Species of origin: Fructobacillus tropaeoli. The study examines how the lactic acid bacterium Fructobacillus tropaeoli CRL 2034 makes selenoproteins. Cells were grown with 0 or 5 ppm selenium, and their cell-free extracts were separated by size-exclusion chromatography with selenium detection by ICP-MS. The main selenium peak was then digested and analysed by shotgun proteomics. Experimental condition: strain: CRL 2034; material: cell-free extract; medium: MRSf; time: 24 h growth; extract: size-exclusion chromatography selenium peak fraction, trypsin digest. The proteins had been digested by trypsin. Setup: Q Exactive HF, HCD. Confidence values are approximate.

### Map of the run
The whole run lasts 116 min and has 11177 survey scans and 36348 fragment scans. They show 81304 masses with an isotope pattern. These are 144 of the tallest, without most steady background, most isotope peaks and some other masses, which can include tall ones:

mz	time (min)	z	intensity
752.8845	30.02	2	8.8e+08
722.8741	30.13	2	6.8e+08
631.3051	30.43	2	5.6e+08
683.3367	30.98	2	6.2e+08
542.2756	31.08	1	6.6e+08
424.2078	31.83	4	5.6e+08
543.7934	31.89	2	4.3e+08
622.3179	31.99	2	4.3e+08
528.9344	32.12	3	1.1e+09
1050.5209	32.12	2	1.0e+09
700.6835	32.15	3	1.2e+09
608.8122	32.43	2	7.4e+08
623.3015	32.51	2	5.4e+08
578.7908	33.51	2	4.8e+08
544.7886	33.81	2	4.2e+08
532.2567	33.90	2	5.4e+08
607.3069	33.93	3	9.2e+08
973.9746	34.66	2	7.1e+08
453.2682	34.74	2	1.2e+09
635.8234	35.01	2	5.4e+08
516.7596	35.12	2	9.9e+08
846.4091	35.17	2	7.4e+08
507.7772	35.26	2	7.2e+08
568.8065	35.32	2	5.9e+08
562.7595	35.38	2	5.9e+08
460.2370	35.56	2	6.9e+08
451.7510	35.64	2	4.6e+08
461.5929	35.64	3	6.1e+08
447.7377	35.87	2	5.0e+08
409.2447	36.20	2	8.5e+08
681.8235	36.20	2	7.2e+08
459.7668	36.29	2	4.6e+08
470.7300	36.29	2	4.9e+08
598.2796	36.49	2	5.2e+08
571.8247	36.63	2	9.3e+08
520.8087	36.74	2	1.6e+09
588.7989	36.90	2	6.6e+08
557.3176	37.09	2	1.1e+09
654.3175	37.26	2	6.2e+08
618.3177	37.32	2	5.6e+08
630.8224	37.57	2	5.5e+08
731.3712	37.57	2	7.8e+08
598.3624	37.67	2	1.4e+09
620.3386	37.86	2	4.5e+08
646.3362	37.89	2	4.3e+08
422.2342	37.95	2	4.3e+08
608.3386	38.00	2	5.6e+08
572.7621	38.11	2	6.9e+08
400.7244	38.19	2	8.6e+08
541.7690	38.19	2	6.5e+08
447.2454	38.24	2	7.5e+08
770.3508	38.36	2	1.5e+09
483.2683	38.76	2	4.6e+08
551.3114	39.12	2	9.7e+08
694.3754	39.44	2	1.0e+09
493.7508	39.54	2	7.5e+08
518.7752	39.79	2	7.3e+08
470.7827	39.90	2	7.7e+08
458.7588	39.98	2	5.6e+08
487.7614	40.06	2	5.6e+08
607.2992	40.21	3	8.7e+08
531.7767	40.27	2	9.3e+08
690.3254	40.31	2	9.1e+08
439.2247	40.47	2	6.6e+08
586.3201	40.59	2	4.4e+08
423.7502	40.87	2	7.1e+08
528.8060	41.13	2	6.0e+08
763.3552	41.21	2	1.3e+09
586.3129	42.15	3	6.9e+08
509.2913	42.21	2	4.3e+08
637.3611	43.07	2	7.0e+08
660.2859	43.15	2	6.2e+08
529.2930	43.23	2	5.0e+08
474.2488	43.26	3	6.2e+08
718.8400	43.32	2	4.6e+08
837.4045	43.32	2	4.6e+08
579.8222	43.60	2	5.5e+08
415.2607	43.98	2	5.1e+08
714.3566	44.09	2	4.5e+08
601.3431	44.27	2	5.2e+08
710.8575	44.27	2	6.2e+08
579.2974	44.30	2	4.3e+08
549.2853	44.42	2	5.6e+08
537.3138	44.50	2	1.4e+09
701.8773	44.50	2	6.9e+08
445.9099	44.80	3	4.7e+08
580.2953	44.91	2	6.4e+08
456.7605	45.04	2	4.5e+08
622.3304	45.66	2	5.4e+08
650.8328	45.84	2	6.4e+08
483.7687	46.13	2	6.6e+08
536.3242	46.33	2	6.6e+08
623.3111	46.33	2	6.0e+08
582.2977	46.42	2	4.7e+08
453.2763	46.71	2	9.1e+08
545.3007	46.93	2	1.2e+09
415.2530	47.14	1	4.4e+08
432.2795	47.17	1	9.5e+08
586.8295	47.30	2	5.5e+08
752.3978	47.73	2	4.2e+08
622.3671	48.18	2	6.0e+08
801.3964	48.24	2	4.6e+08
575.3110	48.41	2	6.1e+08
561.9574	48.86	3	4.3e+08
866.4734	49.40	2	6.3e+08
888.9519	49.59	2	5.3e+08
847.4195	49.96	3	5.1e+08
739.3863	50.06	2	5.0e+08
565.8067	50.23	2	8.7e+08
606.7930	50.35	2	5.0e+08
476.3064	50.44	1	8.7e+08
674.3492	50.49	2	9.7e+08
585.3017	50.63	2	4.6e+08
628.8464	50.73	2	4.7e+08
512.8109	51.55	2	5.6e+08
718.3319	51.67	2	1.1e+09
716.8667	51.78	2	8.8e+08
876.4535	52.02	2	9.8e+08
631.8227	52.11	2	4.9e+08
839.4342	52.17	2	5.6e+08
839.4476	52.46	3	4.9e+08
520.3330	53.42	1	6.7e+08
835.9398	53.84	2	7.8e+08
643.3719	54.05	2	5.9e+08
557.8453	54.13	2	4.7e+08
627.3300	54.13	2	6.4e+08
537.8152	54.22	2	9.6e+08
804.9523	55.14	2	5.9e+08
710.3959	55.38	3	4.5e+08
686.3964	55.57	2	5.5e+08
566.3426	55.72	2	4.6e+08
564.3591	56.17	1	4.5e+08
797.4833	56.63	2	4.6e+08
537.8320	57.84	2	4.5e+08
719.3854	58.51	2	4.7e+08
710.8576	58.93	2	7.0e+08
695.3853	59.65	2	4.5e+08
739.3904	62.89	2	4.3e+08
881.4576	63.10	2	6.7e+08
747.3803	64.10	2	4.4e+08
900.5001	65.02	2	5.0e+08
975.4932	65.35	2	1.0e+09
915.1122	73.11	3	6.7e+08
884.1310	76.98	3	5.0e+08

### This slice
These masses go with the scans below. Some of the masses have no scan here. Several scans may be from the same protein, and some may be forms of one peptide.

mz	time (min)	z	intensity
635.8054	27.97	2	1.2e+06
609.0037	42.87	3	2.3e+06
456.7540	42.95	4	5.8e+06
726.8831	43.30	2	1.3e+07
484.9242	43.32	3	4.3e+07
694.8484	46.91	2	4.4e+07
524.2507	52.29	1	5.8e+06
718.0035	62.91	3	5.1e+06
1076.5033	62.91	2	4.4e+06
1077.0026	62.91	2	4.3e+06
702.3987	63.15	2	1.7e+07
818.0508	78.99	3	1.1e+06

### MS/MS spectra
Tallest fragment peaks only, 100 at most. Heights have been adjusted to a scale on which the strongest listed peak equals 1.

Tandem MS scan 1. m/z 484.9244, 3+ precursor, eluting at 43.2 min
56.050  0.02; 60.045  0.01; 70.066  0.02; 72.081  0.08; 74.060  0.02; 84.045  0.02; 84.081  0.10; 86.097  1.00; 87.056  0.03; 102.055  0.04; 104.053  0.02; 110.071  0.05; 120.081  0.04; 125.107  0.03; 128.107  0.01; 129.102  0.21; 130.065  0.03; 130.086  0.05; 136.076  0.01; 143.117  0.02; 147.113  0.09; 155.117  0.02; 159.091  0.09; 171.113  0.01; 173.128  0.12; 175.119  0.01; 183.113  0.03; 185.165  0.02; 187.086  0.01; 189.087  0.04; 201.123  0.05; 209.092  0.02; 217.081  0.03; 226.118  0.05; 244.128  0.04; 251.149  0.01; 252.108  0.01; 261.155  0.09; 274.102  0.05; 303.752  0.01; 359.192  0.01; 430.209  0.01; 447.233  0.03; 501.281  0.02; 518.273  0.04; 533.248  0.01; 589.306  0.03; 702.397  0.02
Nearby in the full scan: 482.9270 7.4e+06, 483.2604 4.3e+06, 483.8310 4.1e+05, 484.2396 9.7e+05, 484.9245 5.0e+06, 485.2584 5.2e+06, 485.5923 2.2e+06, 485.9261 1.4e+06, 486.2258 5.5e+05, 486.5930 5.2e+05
Sequences that fit: {"LSEGLNHLAAWNK": 0.99}
Source protein: Queuosine-regulated ECF transporter substrate-specific protein QueT (FTRO_0011950, A0A3F3H7Q7)
Peak annotations:
86.097 imm(L/I)
129.102 y1-H2O
173.128 a2
84.081 imm(K-NH3)
261.155 y2
147.113 y1
159.091 imm(W)
201.123 b2
110.071 imm(H)
130.086 y1-NH3
274.102 internal SEG
102.055 imm(E)
244.128 y2-NH3
189.087 internal SE-CO
518.273 y4
87.056 imm(N)
589.306 y5
217.081 internal SE
447.233 y3
183.113 b2-H2O
143.117 internal GL-CO
84.045 imm(E-H2O)
74.060 y1++
702.397 y6
252.108 internal NH
171.113 internal GL
60.045 imm(S)
251.149 internal HL
430.209 y3-NH3

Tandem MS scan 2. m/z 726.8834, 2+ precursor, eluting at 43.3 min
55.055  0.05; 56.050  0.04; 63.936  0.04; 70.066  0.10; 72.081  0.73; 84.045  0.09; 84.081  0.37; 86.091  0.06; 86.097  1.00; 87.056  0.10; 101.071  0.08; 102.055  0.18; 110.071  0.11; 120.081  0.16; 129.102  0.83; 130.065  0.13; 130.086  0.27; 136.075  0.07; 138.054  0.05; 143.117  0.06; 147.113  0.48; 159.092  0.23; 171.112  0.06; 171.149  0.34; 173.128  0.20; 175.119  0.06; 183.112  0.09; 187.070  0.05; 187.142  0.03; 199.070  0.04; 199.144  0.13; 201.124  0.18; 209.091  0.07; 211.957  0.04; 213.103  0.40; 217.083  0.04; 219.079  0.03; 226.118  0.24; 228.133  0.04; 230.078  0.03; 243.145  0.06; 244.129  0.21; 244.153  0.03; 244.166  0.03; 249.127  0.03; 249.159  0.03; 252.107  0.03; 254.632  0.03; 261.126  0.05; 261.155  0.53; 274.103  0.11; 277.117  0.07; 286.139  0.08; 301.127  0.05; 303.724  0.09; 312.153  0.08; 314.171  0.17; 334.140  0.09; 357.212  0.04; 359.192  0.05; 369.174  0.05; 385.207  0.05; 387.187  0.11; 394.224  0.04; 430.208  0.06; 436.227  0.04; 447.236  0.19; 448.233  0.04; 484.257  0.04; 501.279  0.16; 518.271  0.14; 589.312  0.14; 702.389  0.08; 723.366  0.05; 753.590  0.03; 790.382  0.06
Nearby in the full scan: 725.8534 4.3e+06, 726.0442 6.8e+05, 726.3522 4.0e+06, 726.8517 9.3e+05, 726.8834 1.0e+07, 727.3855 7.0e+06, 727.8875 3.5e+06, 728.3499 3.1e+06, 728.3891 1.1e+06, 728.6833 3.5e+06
The same neutral mass as scan 1, in a different charge state and at about the same time. The peaks in common include that scan's b2, y1, y2, y3, y4, y5 and y6.
Sequences that fit: {"LSEGLNHLAAWNK": 0.99}
Source protein: Queuosine-regulated ECF transporter substrate-specific protein QueT (FTRO_0011950, A0A3F3H7Q7)
Peak annotations:
86.097 imm(L/I)
129.102 y1-H2O
261.155 y2
147.113 y1
84.081 imm(K-NH3)
130.086 y1-NH3
159.092 imm(W)
244.129 y2-NH3
173.128 a2
447.236 y3
201.124 b2
102.055 imm(E)
589.312 y5
518.271 y4
110.071 imm(H)
387.187 b4
274.103 internal SEG
87.056 imm(N)
84.045 imm(E-H2O)
183.112 b2-H2O
312.153 b3-H2O
702.389 y6
430.208 y3-NH3
243.145 y2-H2O
359.192 a4
369.174 b4-H2O
436.227 internal NHLA

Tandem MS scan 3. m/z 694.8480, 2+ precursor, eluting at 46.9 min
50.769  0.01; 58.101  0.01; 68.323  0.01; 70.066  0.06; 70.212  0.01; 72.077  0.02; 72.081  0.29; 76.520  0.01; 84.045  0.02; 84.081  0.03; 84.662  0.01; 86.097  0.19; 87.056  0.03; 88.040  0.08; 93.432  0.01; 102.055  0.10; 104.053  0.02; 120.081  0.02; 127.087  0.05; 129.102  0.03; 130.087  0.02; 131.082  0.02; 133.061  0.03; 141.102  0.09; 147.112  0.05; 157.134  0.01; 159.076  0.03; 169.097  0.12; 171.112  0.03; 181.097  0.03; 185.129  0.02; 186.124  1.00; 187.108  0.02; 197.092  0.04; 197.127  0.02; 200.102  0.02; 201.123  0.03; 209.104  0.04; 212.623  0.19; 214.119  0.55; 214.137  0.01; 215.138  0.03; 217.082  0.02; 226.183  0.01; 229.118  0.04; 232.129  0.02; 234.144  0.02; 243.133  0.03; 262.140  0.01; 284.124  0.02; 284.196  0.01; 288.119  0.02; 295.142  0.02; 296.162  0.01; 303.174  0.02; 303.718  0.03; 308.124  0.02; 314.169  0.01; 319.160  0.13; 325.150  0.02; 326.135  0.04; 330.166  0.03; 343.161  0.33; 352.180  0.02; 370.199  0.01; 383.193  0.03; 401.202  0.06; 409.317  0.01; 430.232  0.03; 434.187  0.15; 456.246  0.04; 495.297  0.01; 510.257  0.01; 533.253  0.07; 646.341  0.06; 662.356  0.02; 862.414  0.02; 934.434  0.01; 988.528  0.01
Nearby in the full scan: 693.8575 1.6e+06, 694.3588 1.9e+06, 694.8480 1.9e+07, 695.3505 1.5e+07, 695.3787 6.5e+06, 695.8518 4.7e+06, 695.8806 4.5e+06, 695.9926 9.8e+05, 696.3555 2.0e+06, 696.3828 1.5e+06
Sequences that fit: {"NVEIASELVDGDK": 0.99}
Source protein: Aspartate carbamoyltransferase (pyrB, A0A3F3GYK4)
Peak annotations:
186.124 a2
214.119 b2
343.161 b3
72.081 imm(V)
86.097 imm(L/I)
434.187 y4
319.160 y3
102.055 imm(E)
88.040 imm(D)
533.253 y5
646.341 y6
401.202 internal EIAS
147.112 y1
326.135 b3-NH3
197.092 b2-NH3
229.118 internal VE
456.246 b4
215.138 internal EI-CO
159.076 internal AS
330.166 internal SEL
84.081 imm(K-NH3)
129.102 y1-H2O
87.056 a1
243.133 internal EI
201.123 internal VE-CO
130.087 y1-NH3
288.119 internal ASE
131.082 internal AS-CO
185.129 internal IA
862.414 y8
217.082 internal SE
84.045 imm(E-H2O)
325.150 b3-H2O
157.134 internal IA-CO
314.169 internal EIA
510.257 b5-NH3
296.162 internal EIA-H2O
262.140 y2

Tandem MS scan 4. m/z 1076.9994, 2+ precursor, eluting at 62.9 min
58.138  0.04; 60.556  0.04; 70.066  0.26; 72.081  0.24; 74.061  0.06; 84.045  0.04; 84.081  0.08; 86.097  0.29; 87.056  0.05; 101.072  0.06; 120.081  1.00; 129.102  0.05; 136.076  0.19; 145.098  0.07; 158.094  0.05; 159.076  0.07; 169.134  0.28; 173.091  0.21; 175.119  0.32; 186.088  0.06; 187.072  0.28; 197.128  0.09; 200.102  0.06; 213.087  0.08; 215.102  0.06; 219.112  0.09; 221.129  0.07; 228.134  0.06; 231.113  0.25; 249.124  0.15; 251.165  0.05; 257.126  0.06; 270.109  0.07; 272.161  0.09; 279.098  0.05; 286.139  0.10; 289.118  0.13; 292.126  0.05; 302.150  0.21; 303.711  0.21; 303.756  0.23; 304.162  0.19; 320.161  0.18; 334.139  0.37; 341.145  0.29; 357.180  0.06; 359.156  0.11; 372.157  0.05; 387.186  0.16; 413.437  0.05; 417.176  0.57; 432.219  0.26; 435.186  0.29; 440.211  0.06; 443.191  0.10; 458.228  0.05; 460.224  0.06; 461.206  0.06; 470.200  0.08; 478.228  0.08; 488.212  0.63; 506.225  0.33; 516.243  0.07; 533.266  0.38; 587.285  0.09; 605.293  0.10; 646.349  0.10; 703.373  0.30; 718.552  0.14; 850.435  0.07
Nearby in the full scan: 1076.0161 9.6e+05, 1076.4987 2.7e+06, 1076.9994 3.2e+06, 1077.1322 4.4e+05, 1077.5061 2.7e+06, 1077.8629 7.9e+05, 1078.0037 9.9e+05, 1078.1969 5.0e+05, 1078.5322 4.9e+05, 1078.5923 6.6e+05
Sequences that fit: {"DAFTAVDYYQQFGLTQER at M+1": 0.65, "DAFTAVDYYQQ(+0.98)FGLTQER": 0.15, "DAFTAVDYYQ(+0.98)QFGLTQER": 0.15}
A deamidated peptide is hard to tell from a heavier isotope of the unmodified one.
Source protein: Aspartate carbamoyltransferase (pyrB, A0A3F3GYK4)
Peak annotations (first sequence):
120.081 imm(F)
488.212 b5-H2O
417.176 b4-H2O
533.266 y4
334.139 b3
506.225 b5
175.119 y1
703.373 y6
341.145 internal TQE-H2O
86.097 imm(L/I)
435.186 b4
187.072 b2
432.219 y3
231.113 internal FT-H2O
72.081 imm(V)
173.091 internal TA
302.150 internal AFT-H2O
304.162 y2
136.076 imm(Y)
320.161 internal AFT
387.186 internal TAVD
249.124 internal FT
359.156 internal TQE
646.349 y5
605.293 b6
286.139 internal AVD
587.285 b6-H2O
219.112 internal AF
272.161 internal TAV
478.228 a5
516.243 y4-NH3
850.435 y7
221.129 internal FT-CO
145.098 internal TA-CO
159.076 a2
101.072 imm(Q)
215.102 internal VD
74.061 imm(T)
279.098 internal DY
158.094 y1-NH3
292.126 internal YQ
84.045 imm(E-H2O)

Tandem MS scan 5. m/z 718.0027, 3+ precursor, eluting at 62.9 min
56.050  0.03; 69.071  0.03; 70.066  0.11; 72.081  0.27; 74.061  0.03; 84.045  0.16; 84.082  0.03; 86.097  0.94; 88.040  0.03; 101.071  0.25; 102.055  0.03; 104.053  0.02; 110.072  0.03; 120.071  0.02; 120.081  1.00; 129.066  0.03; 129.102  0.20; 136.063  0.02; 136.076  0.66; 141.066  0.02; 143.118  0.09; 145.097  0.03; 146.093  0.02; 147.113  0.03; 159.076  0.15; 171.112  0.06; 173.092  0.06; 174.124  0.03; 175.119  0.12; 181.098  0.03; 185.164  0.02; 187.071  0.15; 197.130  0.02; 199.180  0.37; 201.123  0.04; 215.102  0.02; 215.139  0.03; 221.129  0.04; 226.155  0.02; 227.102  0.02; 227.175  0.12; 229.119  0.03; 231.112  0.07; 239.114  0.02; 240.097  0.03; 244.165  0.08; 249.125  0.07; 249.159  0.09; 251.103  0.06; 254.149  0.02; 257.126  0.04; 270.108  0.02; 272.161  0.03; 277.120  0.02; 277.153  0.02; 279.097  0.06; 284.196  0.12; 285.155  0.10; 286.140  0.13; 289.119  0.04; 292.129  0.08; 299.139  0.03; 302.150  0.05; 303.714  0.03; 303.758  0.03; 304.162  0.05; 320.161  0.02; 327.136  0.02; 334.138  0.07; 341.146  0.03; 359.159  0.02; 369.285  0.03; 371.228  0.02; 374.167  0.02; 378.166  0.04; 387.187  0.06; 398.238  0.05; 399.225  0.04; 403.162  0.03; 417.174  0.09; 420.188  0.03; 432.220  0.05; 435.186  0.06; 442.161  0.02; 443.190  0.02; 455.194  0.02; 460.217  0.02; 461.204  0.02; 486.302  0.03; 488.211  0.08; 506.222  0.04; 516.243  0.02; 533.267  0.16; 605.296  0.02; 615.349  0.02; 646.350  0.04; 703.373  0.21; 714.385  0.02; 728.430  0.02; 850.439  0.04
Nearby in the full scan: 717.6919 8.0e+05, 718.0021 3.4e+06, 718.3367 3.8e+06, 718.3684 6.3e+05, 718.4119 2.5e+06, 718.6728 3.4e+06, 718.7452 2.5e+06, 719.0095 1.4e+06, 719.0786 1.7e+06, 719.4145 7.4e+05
Sequences that fit: {"DAFTAVDYYQQFGLTQER": 0.99}
Source protein: Aspartate carbamoyltransferase (pyrB, A0A3F3GYK4)
Peak annotations:
120.081 imm(F)
86.097 imm(L/I)
136.076 imm(Y)
72.081 imm(V)
101.071 imm(Q)
703.373 y6
84.045 imm(E-H2O)
533.267 y4
187.071 b2
159.076 a2
286.140 internal AVD
175.119 y1
143.118 internal AV-CO
417.174 b4-H2O
292.129 internal YQ
488.211 b5-H2O
249.125 internal FT
334.138 b3
231.112 internal FT-H2O
251.103 internal DY-CO
435.186 b4
171.112 internal AV
173.092 internal TA
387.187 internal TAVD
279.097 internal DY
432.220 y3
302.150 internal AFT-H2O
304.162 y2
257.126 internal QQ
646.350 y5
378.166 internal VDY
506.222 b5
221.129 internal FT-CO
850.439 y7
341.146 internal TQE-H2O
299.139 internal YY-CO
420.188 internal YQQ
74.061 imm(T)
88.040 a1
272.161 internal TAV
145.097 internal TA-CO
102.055 imm(E)
215.139 internal LT
327.136 internal YY
605.296 b6
215.102 internal VD
442.161 internal DYY
320.161 internal AFT
516.243 y4-NH3
455.194 internal YYQ
254.149 internal TAV-H2O
359.159 internal TQE
197.130 internal LT-H2O
Further peaks fit a co-eluting peptide: IIGIDLGTTNSAVAVLEGGKPK (3+, m/z 718.41): y1 147.113, b2 227.175, y2 244.165, b3 284.196, y5 486.302, y6 615.349, y7 728.430

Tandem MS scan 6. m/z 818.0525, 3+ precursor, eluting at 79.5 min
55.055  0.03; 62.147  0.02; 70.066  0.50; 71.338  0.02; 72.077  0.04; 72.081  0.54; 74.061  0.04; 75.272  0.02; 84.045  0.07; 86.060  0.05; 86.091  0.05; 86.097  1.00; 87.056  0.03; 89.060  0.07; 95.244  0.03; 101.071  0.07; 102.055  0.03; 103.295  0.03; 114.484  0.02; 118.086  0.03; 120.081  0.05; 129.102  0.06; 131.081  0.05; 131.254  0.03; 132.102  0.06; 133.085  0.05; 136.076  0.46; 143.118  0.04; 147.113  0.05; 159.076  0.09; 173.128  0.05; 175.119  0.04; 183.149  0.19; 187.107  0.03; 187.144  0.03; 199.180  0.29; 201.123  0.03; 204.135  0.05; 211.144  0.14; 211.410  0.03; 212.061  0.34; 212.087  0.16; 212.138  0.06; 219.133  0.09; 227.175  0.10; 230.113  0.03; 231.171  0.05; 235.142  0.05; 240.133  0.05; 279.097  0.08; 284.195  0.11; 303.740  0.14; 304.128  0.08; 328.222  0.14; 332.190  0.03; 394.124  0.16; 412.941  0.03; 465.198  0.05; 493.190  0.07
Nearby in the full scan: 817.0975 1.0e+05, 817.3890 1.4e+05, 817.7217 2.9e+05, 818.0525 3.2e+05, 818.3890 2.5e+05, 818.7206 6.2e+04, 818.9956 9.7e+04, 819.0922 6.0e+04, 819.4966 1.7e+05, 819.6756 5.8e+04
Sequences that fit: no reliable match

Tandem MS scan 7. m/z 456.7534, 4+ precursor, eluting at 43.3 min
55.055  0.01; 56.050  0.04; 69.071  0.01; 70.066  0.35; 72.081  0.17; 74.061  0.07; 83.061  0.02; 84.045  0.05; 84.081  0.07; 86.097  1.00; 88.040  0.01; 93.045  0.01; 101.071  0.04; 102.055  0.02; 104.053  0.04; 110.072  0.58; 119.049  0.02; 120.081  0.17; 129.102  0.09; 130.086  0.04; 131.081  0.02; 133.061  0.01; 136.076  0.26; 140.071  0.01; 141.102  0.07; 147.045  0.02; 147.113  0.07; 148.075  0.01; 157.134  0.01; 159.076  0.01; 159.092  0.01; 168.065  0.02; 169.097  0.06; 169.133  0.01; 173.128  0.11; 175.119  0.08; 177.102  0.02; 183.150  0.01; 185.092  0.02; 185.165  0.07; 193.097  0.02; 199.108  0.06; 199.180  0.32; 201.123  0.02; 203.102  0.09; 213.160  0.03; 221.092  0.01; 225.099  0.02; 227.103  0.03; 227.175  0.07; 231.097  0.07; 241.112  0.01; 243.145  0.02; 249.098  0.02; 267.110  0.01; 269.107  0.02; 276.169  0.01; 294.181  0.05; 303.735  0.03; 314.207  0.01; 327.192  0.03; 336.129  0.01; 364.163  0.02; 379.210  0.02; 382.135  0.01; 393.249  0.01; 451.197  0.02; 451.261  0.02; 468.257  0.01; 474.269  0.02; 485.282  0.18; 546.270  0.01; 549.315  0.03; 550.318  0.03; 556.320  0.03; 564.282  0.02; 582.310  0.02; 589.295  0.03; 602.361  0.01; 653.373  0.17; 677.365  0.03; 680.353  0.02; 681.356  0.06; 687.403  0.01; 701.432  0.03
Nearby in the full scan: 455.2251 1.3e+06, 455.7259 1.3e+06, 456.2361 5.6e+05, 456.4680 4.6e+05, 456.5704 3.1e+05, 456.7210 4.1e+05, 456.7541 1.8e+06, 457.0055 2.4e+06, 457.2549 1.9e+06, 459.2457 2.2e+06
Sequences that fit: {"LLPEHSIIMHPAPVNR": 0.90}
Source protein: Aspartate carbamoyltransferase (pyrB, A0A3F3GYK4)
Peak annotations:
86.097 imm(L/I)
110.072 imm(H)
70.066 imm(P)
199.180 a2
485.282 y4
653.373 y6
72.081 imm(V)
173.128 internal SI-CO
175.119 y1
141.102 internal PA-CO
227.175 b2
169.097 internal PA
199.108 internal PE-CO
84.045 imm(E-H2O)
104.053 imm(M)
556.320 y5
227.103 internal PE
677.365 b6
327.192 y6++
249.098 internal EH-H2O
243.145 y4++
201.123 internal SI
225.099 internal HS
102.055 imm(E)
364.163 internal PEH
269.107 internal MH
451.197 internal PEHS
468.257 y4-NH3
314.207 internal SII
267.110 internal EH
241.112 internal MH-CO

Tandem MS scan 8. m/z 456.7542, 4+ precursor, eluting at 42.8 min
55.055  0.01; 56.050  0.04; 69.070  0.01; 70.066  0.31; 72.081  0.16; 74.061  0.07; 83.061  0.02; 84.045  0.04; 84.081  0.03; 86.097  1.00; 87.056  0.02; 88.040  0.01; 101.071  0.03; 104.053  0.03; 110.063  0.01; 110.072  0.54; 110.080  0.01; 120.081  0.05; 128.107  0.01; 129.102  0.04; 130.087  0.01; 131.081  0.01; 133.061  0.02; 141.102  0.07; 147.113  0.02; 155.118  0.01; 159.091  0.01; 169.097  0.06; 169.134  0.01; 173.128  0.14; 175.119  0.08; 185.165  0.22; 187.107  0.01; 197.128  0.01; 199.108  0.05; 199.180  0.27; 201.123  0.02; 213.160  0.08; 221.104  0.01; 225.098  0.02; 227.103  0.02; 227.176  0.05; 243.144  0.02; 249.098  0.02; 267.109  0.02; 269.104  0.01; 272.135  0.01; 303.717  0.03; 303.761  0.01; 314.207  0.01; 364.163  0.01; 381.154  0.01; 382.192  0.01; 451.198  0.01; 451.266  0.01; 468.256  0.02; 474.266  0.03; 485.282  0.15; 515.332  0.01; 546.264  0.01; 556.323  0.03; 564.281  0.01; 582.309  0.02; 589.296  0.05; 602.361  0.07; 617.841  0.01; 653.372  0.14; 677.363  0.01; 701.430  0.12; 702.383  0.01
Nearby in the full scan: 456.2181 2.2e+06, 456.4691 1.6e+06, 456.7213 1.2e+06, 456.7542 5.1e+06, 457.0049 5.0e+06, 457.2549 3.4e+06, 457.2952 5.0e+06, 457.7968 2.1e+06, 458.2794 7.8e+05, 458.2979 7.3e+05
Same precursor as scan 7 and at about the same time. The peaks in common include that scan's b2, b6, y1, y4, y4++, y5 and y6.
Sequences that fit: {"LLPEHSIIMHPAPVNR": 0.90}
Source protein: Aspartate carbamoyltransferase (pyrB, A0A3F3GYK4)
Peak annotations:
86.097 imm(L/I)
110.072 imm(H)
70.066 imm(P)
199.180 a2
72.081 imm(V)
485.282 y4
653.372 y6
173.128 internal SI-CO
175.119 y1
141.102 internal PA-CO
169.097 internal PA
199.108 internal PE-CO
227.176 b2
84.045 imm(E-H2O)
104.053 imm(M)
556.323 y5
227.103 internal PE
201.123 internal SI
225.098 internal HS
243.144 y4++
468.256 y4-NH3
249.098 internal EH-H2O
87.056 imm(N)
267.109 internal EH
364.163 internal PEH
314.207 internal SII
617.841 y11++
564.281 internal PEHSI
169.134 internal PV-CO
677.363 b6
272.135 y2-NH3
451.266 internal HSII
269.104 internal MH
382.192 internal IMH
197.128 internal PV

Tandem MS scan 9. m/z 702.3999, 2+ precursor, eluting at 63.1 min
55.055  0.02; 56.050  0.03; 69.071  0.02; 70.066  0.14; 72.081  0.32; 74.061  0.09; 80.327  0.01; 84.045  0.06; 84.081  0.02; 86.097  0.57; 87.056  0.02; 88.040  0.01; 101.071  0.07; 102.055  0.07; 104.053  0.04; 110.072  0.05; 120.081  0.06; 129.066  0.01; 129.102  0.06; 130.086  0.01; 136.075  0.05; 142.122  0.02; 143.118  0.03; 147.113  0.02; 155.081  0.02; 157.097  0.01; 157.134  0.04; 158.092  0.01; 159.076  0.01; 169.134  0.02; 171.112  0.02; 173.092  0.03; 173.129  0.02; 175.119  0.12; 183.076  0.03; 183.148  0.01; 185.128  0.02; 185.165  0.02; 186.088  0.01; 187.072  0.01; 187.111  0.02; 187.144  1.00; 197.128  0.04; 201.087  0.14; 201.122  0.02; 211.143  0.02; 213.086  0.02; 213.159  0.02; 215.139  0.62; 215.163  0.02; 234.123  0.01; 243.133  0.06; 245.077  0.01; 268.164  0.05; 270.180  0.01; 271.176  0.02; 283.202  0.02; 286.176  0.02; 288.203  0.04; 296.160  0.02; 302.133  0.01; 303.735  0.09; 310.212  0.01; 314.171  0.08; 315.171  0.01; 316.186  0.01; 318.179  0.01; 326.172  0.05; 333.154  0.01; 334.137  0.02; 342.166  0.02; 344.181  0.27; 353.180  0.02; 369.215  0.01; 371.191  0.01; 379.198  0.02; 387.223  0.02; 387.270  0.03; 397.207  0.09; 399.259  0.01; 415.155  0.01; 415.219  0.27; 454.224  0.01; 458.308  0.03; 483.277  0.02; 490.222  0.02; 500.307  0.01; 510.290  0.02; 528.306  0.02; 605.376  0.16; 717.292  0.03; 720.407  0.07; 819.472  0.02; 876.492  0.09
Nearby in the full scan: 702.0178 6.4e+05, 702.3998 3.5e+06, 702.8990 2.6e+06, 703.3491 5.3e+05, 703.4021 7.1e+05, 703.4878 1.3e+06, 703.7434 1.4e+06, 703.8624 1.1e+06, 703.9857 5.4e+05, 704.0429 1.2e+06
Sequences that fit: {"TLEAIGVDFAVIR": 0.99}
Source protein: Aspartate carbamoyltransferase (pyrB, A0A3F3GYK4)
Peak annotations:
187.144 a2
215.139 b2
86.097 imm(L/I)
72.081 imm(V)
415.219 b4
344.181 b3
605.376 y5
201.087 internal EA
175.119 y1
397.207 b4-H2O
74.061 a1
876.492 y8
314.171 internal LEA
720.407 y6
102.055 imm(E)
120.081 imm(F)
129.102 internal GV-CO
84.045 imm(E-H2O)
243.133 internal LE
326.172 b3-H2O
157.134 internal AI-CO
197.128 b2-H2O
288.203 y2
183.076 internal EA-H2O
173.092 internal EA-CO
458.308 y4
387.270 y3
143.118 internal IG-CO
185.128 internal AI
271.176 y2-NH3
185.165 internal VI-CO
387.223 a4
296.160 internal LEA-H2O
171.112 internal IG
213.159 internal VI
510.290 b5-H2O
334.137 internal DFA
819.472 y7
528.306 b5
88.040 imm(D)
500.307 a5
316.186 a3
158.092 y1-NH3
371.191 internal EAIG
157.097 internal GV
270.180 internal IGV
318.179 internal FAV

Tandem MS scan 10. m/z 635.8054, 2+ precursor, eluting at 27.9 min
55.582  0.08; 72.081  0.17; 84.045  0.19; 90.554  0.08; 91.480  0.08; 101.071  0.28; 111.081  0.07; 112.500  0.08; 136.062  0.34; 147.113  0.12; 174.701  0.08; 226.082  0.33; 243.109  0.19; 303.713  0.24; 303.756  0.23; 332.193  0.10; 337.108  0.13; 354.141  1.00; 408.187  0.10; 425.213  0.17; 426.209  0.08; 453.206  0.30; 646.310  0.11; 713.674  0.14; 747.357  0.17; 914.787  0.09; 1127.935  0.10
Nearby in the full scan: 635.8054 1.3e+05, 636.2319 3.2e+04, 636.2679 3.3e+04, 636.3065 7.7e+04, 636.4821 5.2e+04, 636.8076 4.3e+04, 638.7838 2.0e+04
Sequences that fit: none found

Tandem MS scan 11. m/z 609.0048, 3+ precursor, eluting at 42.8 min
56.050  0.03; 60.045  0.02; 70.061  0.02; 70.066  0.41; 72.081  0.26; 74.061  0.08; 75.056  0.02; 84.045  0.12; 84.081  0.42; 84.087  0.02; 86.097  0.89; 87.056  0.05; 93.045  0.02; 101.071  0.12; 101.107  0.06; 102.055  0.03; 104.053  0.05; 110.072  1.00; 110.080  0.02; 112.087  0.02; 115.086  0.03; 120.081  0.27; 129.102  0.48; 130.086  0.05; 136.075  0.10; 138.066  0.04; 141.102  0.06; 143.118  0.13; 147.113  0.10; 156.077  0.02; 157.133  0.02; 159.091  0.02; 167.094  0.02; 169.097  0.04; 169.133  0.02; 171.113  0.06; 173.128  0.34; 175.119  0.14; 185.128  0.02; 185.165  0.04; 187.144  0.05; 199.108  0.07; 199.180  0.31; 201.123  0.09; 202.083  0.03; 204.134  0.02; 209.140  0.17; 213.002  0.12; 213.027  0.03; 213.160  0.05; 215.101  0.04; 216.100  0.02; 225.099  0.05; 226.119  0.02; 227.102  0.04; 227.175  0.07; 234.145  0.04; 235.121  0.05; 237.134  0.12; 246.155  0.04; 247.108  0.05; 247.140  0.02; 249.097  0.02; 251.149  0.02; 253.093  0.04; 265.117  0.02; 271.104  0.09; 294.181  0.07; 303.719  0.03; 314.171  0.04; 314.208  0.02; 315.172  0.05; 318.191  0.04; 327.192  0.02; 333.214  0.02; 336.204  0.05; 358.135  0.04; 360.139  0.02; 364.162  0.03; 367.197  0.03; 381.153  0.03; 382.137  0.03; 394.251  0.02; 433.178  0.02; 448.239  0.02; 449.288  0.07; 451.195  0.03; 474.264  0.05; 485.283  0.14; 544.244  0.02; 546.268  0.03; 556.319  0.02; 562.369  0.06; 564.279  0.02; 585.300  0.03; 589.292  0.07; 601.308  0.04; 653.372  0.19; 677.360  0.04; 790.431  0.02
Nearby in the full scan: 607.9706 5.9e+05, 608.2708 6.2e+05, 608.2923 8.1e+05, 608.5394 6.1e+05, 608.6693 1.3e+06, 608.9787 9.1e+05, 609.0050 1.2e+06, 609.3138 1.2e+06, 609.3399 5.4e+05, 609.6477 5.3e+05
Sequences that fit: {"LLPEHSIIMHPAPVNR at M+1": 0.40, "another sequence or form": 0.60}
Source protein: Aspartate carbamoyltransferase (pyrB, A0A3F3GYK4), if the peptide is right
Peak annotations:
110.072 imm(H)
86.097 imm(L/I)
70.066 imm(P)
173.128 internal SI-CO
199.180 a2
72.081 imm(V)
653.372 y6
175.119 y1
485.283 y4
84.045 imm(E-H2O)
201.123 internal SI
199.108 internal PE-CO
227.175 b2
141.102 internal PA-CO
87.056 imm(N)
225.099 internal HS
104.053 imm(M)
227.102 internal PE
169.097 internal PA
677.360 b6
451.195 internal PEHS
102.055 imm(E)
364.162 internal PEH
327.192 y6++
556.319 y5
112.087 imm(R-NH3)
314.208 internal SII
60.045 imm(S)
564.279 internal PEHSI

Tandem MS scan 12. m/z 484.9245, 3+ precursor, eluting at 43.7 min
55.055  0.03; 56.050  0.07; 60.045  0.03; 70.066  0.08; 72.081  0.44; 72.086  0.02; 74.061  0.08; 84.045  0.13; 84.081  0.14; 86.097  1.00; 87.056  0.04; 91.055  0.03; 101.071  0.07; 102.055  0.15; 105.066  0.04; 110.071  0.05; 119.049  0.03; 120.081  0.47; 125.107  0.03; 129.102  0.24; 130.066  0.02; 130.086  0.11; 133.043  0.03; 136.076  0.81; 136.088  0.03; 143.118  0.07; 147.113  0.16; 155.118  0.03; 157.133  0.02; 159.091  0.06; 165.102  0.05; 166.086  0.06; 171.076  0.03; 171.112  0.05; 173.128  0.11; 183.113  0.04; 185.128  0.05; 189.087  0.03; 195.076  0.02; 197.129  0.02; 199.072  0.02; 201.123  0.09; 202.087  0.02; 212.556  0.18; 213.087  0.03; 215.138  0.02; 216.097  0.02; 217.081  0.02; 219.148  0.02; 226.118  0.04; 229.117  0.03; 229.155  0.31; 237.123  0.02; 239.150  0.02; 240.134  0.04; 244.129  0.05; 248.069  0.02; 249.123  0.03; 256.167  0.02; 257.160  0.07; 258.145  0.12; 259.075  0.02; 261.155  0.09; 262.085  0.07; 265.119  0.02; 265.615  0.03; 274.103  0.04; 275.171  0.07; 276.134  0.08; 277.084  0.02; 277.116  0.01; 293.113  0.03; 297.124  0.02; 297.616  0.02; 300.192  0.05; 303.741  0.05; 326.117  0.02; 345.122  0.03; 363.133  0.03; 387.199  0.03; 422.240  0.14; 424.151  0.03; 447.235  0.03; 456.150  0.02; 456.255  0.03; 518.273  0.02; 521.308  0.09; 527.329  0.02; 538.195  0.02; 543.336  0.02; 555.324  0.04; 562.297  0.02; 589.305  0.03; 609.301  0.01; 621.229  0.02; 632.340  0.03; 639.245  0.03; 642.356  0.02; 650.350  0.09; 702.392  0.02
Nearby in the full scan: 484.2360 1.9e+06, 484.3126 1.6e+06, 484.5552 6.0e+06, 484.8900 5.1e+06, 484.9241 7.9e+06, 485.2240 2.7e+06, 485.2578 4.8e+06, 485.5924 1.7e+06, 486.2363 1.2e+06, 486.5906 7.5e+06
Same precursor as scan 1 and at about the same time. Recurring here: scan 1's b2, y1, y1++, y2, y3, y4, y5 and y6.
Sequences that fit: {"LSEGLNHLAAWNK": 0.99}
Source protein: Queuosine-regulated ECF transporter substrate-specific protein QueT (FTRO_0011950, A0A3F3H7Q7)
Peak annotations:
86.097 imm(L/I)
129.102 y1-H2O
147.113 y1
102.055 imm(E)
84.081 imm(K-NH3)
84.045 imm(E-H2O)
130.086 y1-NH3
173.128 a2
261.155 y2
201.123 b2
74.061 y1++
159.091 imm(W)
110.071 imm(H)
244.129 y2-NH3
274.103 internal SEG
183.113 b2-H2O
87.056 imm(N)
447.235 y3
589.305 y5
60.045 imm(S)
518.273 y4
702.392 y6
256.167 internal LAA
562.297 y10++
Further peaks fit a co-eluting peptide: FEM(+15.99)NTYEVFQK (3+, m/z 484.56): y2 275.171, b2 277.116, y3 422.240, b3 424.151, y4 521.308, b4 538.195, b5 639.245, y5 650.350

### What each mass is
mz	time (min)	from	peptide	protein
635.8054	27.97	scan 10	unknown	-
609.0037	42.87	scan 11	LLPEHSIIMHPAPVNR at M+1 (only a guess)	pyrB, if the peptide is right
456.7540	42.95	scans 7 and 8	LLPEHSIIMHPAPVNR	pyrB
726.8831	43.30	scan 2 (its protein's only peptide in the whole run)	LSEGLNHLAAWNK	Queuosine-regulated ECF transporter substrate-specific protein QueT (A0A3F3H7Q7) (rests on one peptide)
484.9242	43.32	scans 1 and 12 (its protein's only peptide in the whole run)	LSEGLNHLAAWNK	Queuosine-regulated ECF transporter substrate-specific protein QueT (A0A3F3H7Q7) (rests on one peptide)
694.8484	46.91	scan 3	NVEIASELVDGDK	pyrB
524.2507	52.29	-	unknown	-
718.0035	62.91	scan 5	DAFTAVDYYQQFGLTQER	pyrB
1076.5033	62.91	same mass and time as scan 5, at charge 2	DAFTAVDYYQQFGLTQER	pyrB
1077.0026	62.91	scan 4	DAFTAVDYYQQFGLTQER at M+1 (uncertain)	pyrB
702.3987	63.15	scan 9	TLEAIGVDFAVIR	pyrB
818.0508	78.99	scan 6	unknown	-

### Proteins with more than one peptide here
- Scans 3, 4, 5, 7, 8 and 9: 4 peptides of Aspartate carbamoyltransferase (pyrB, A0A3F3GYK4). These scans cover residues 91-103, 230-247 and 250-278 of its 310 residues. Scan 11 may belong here too.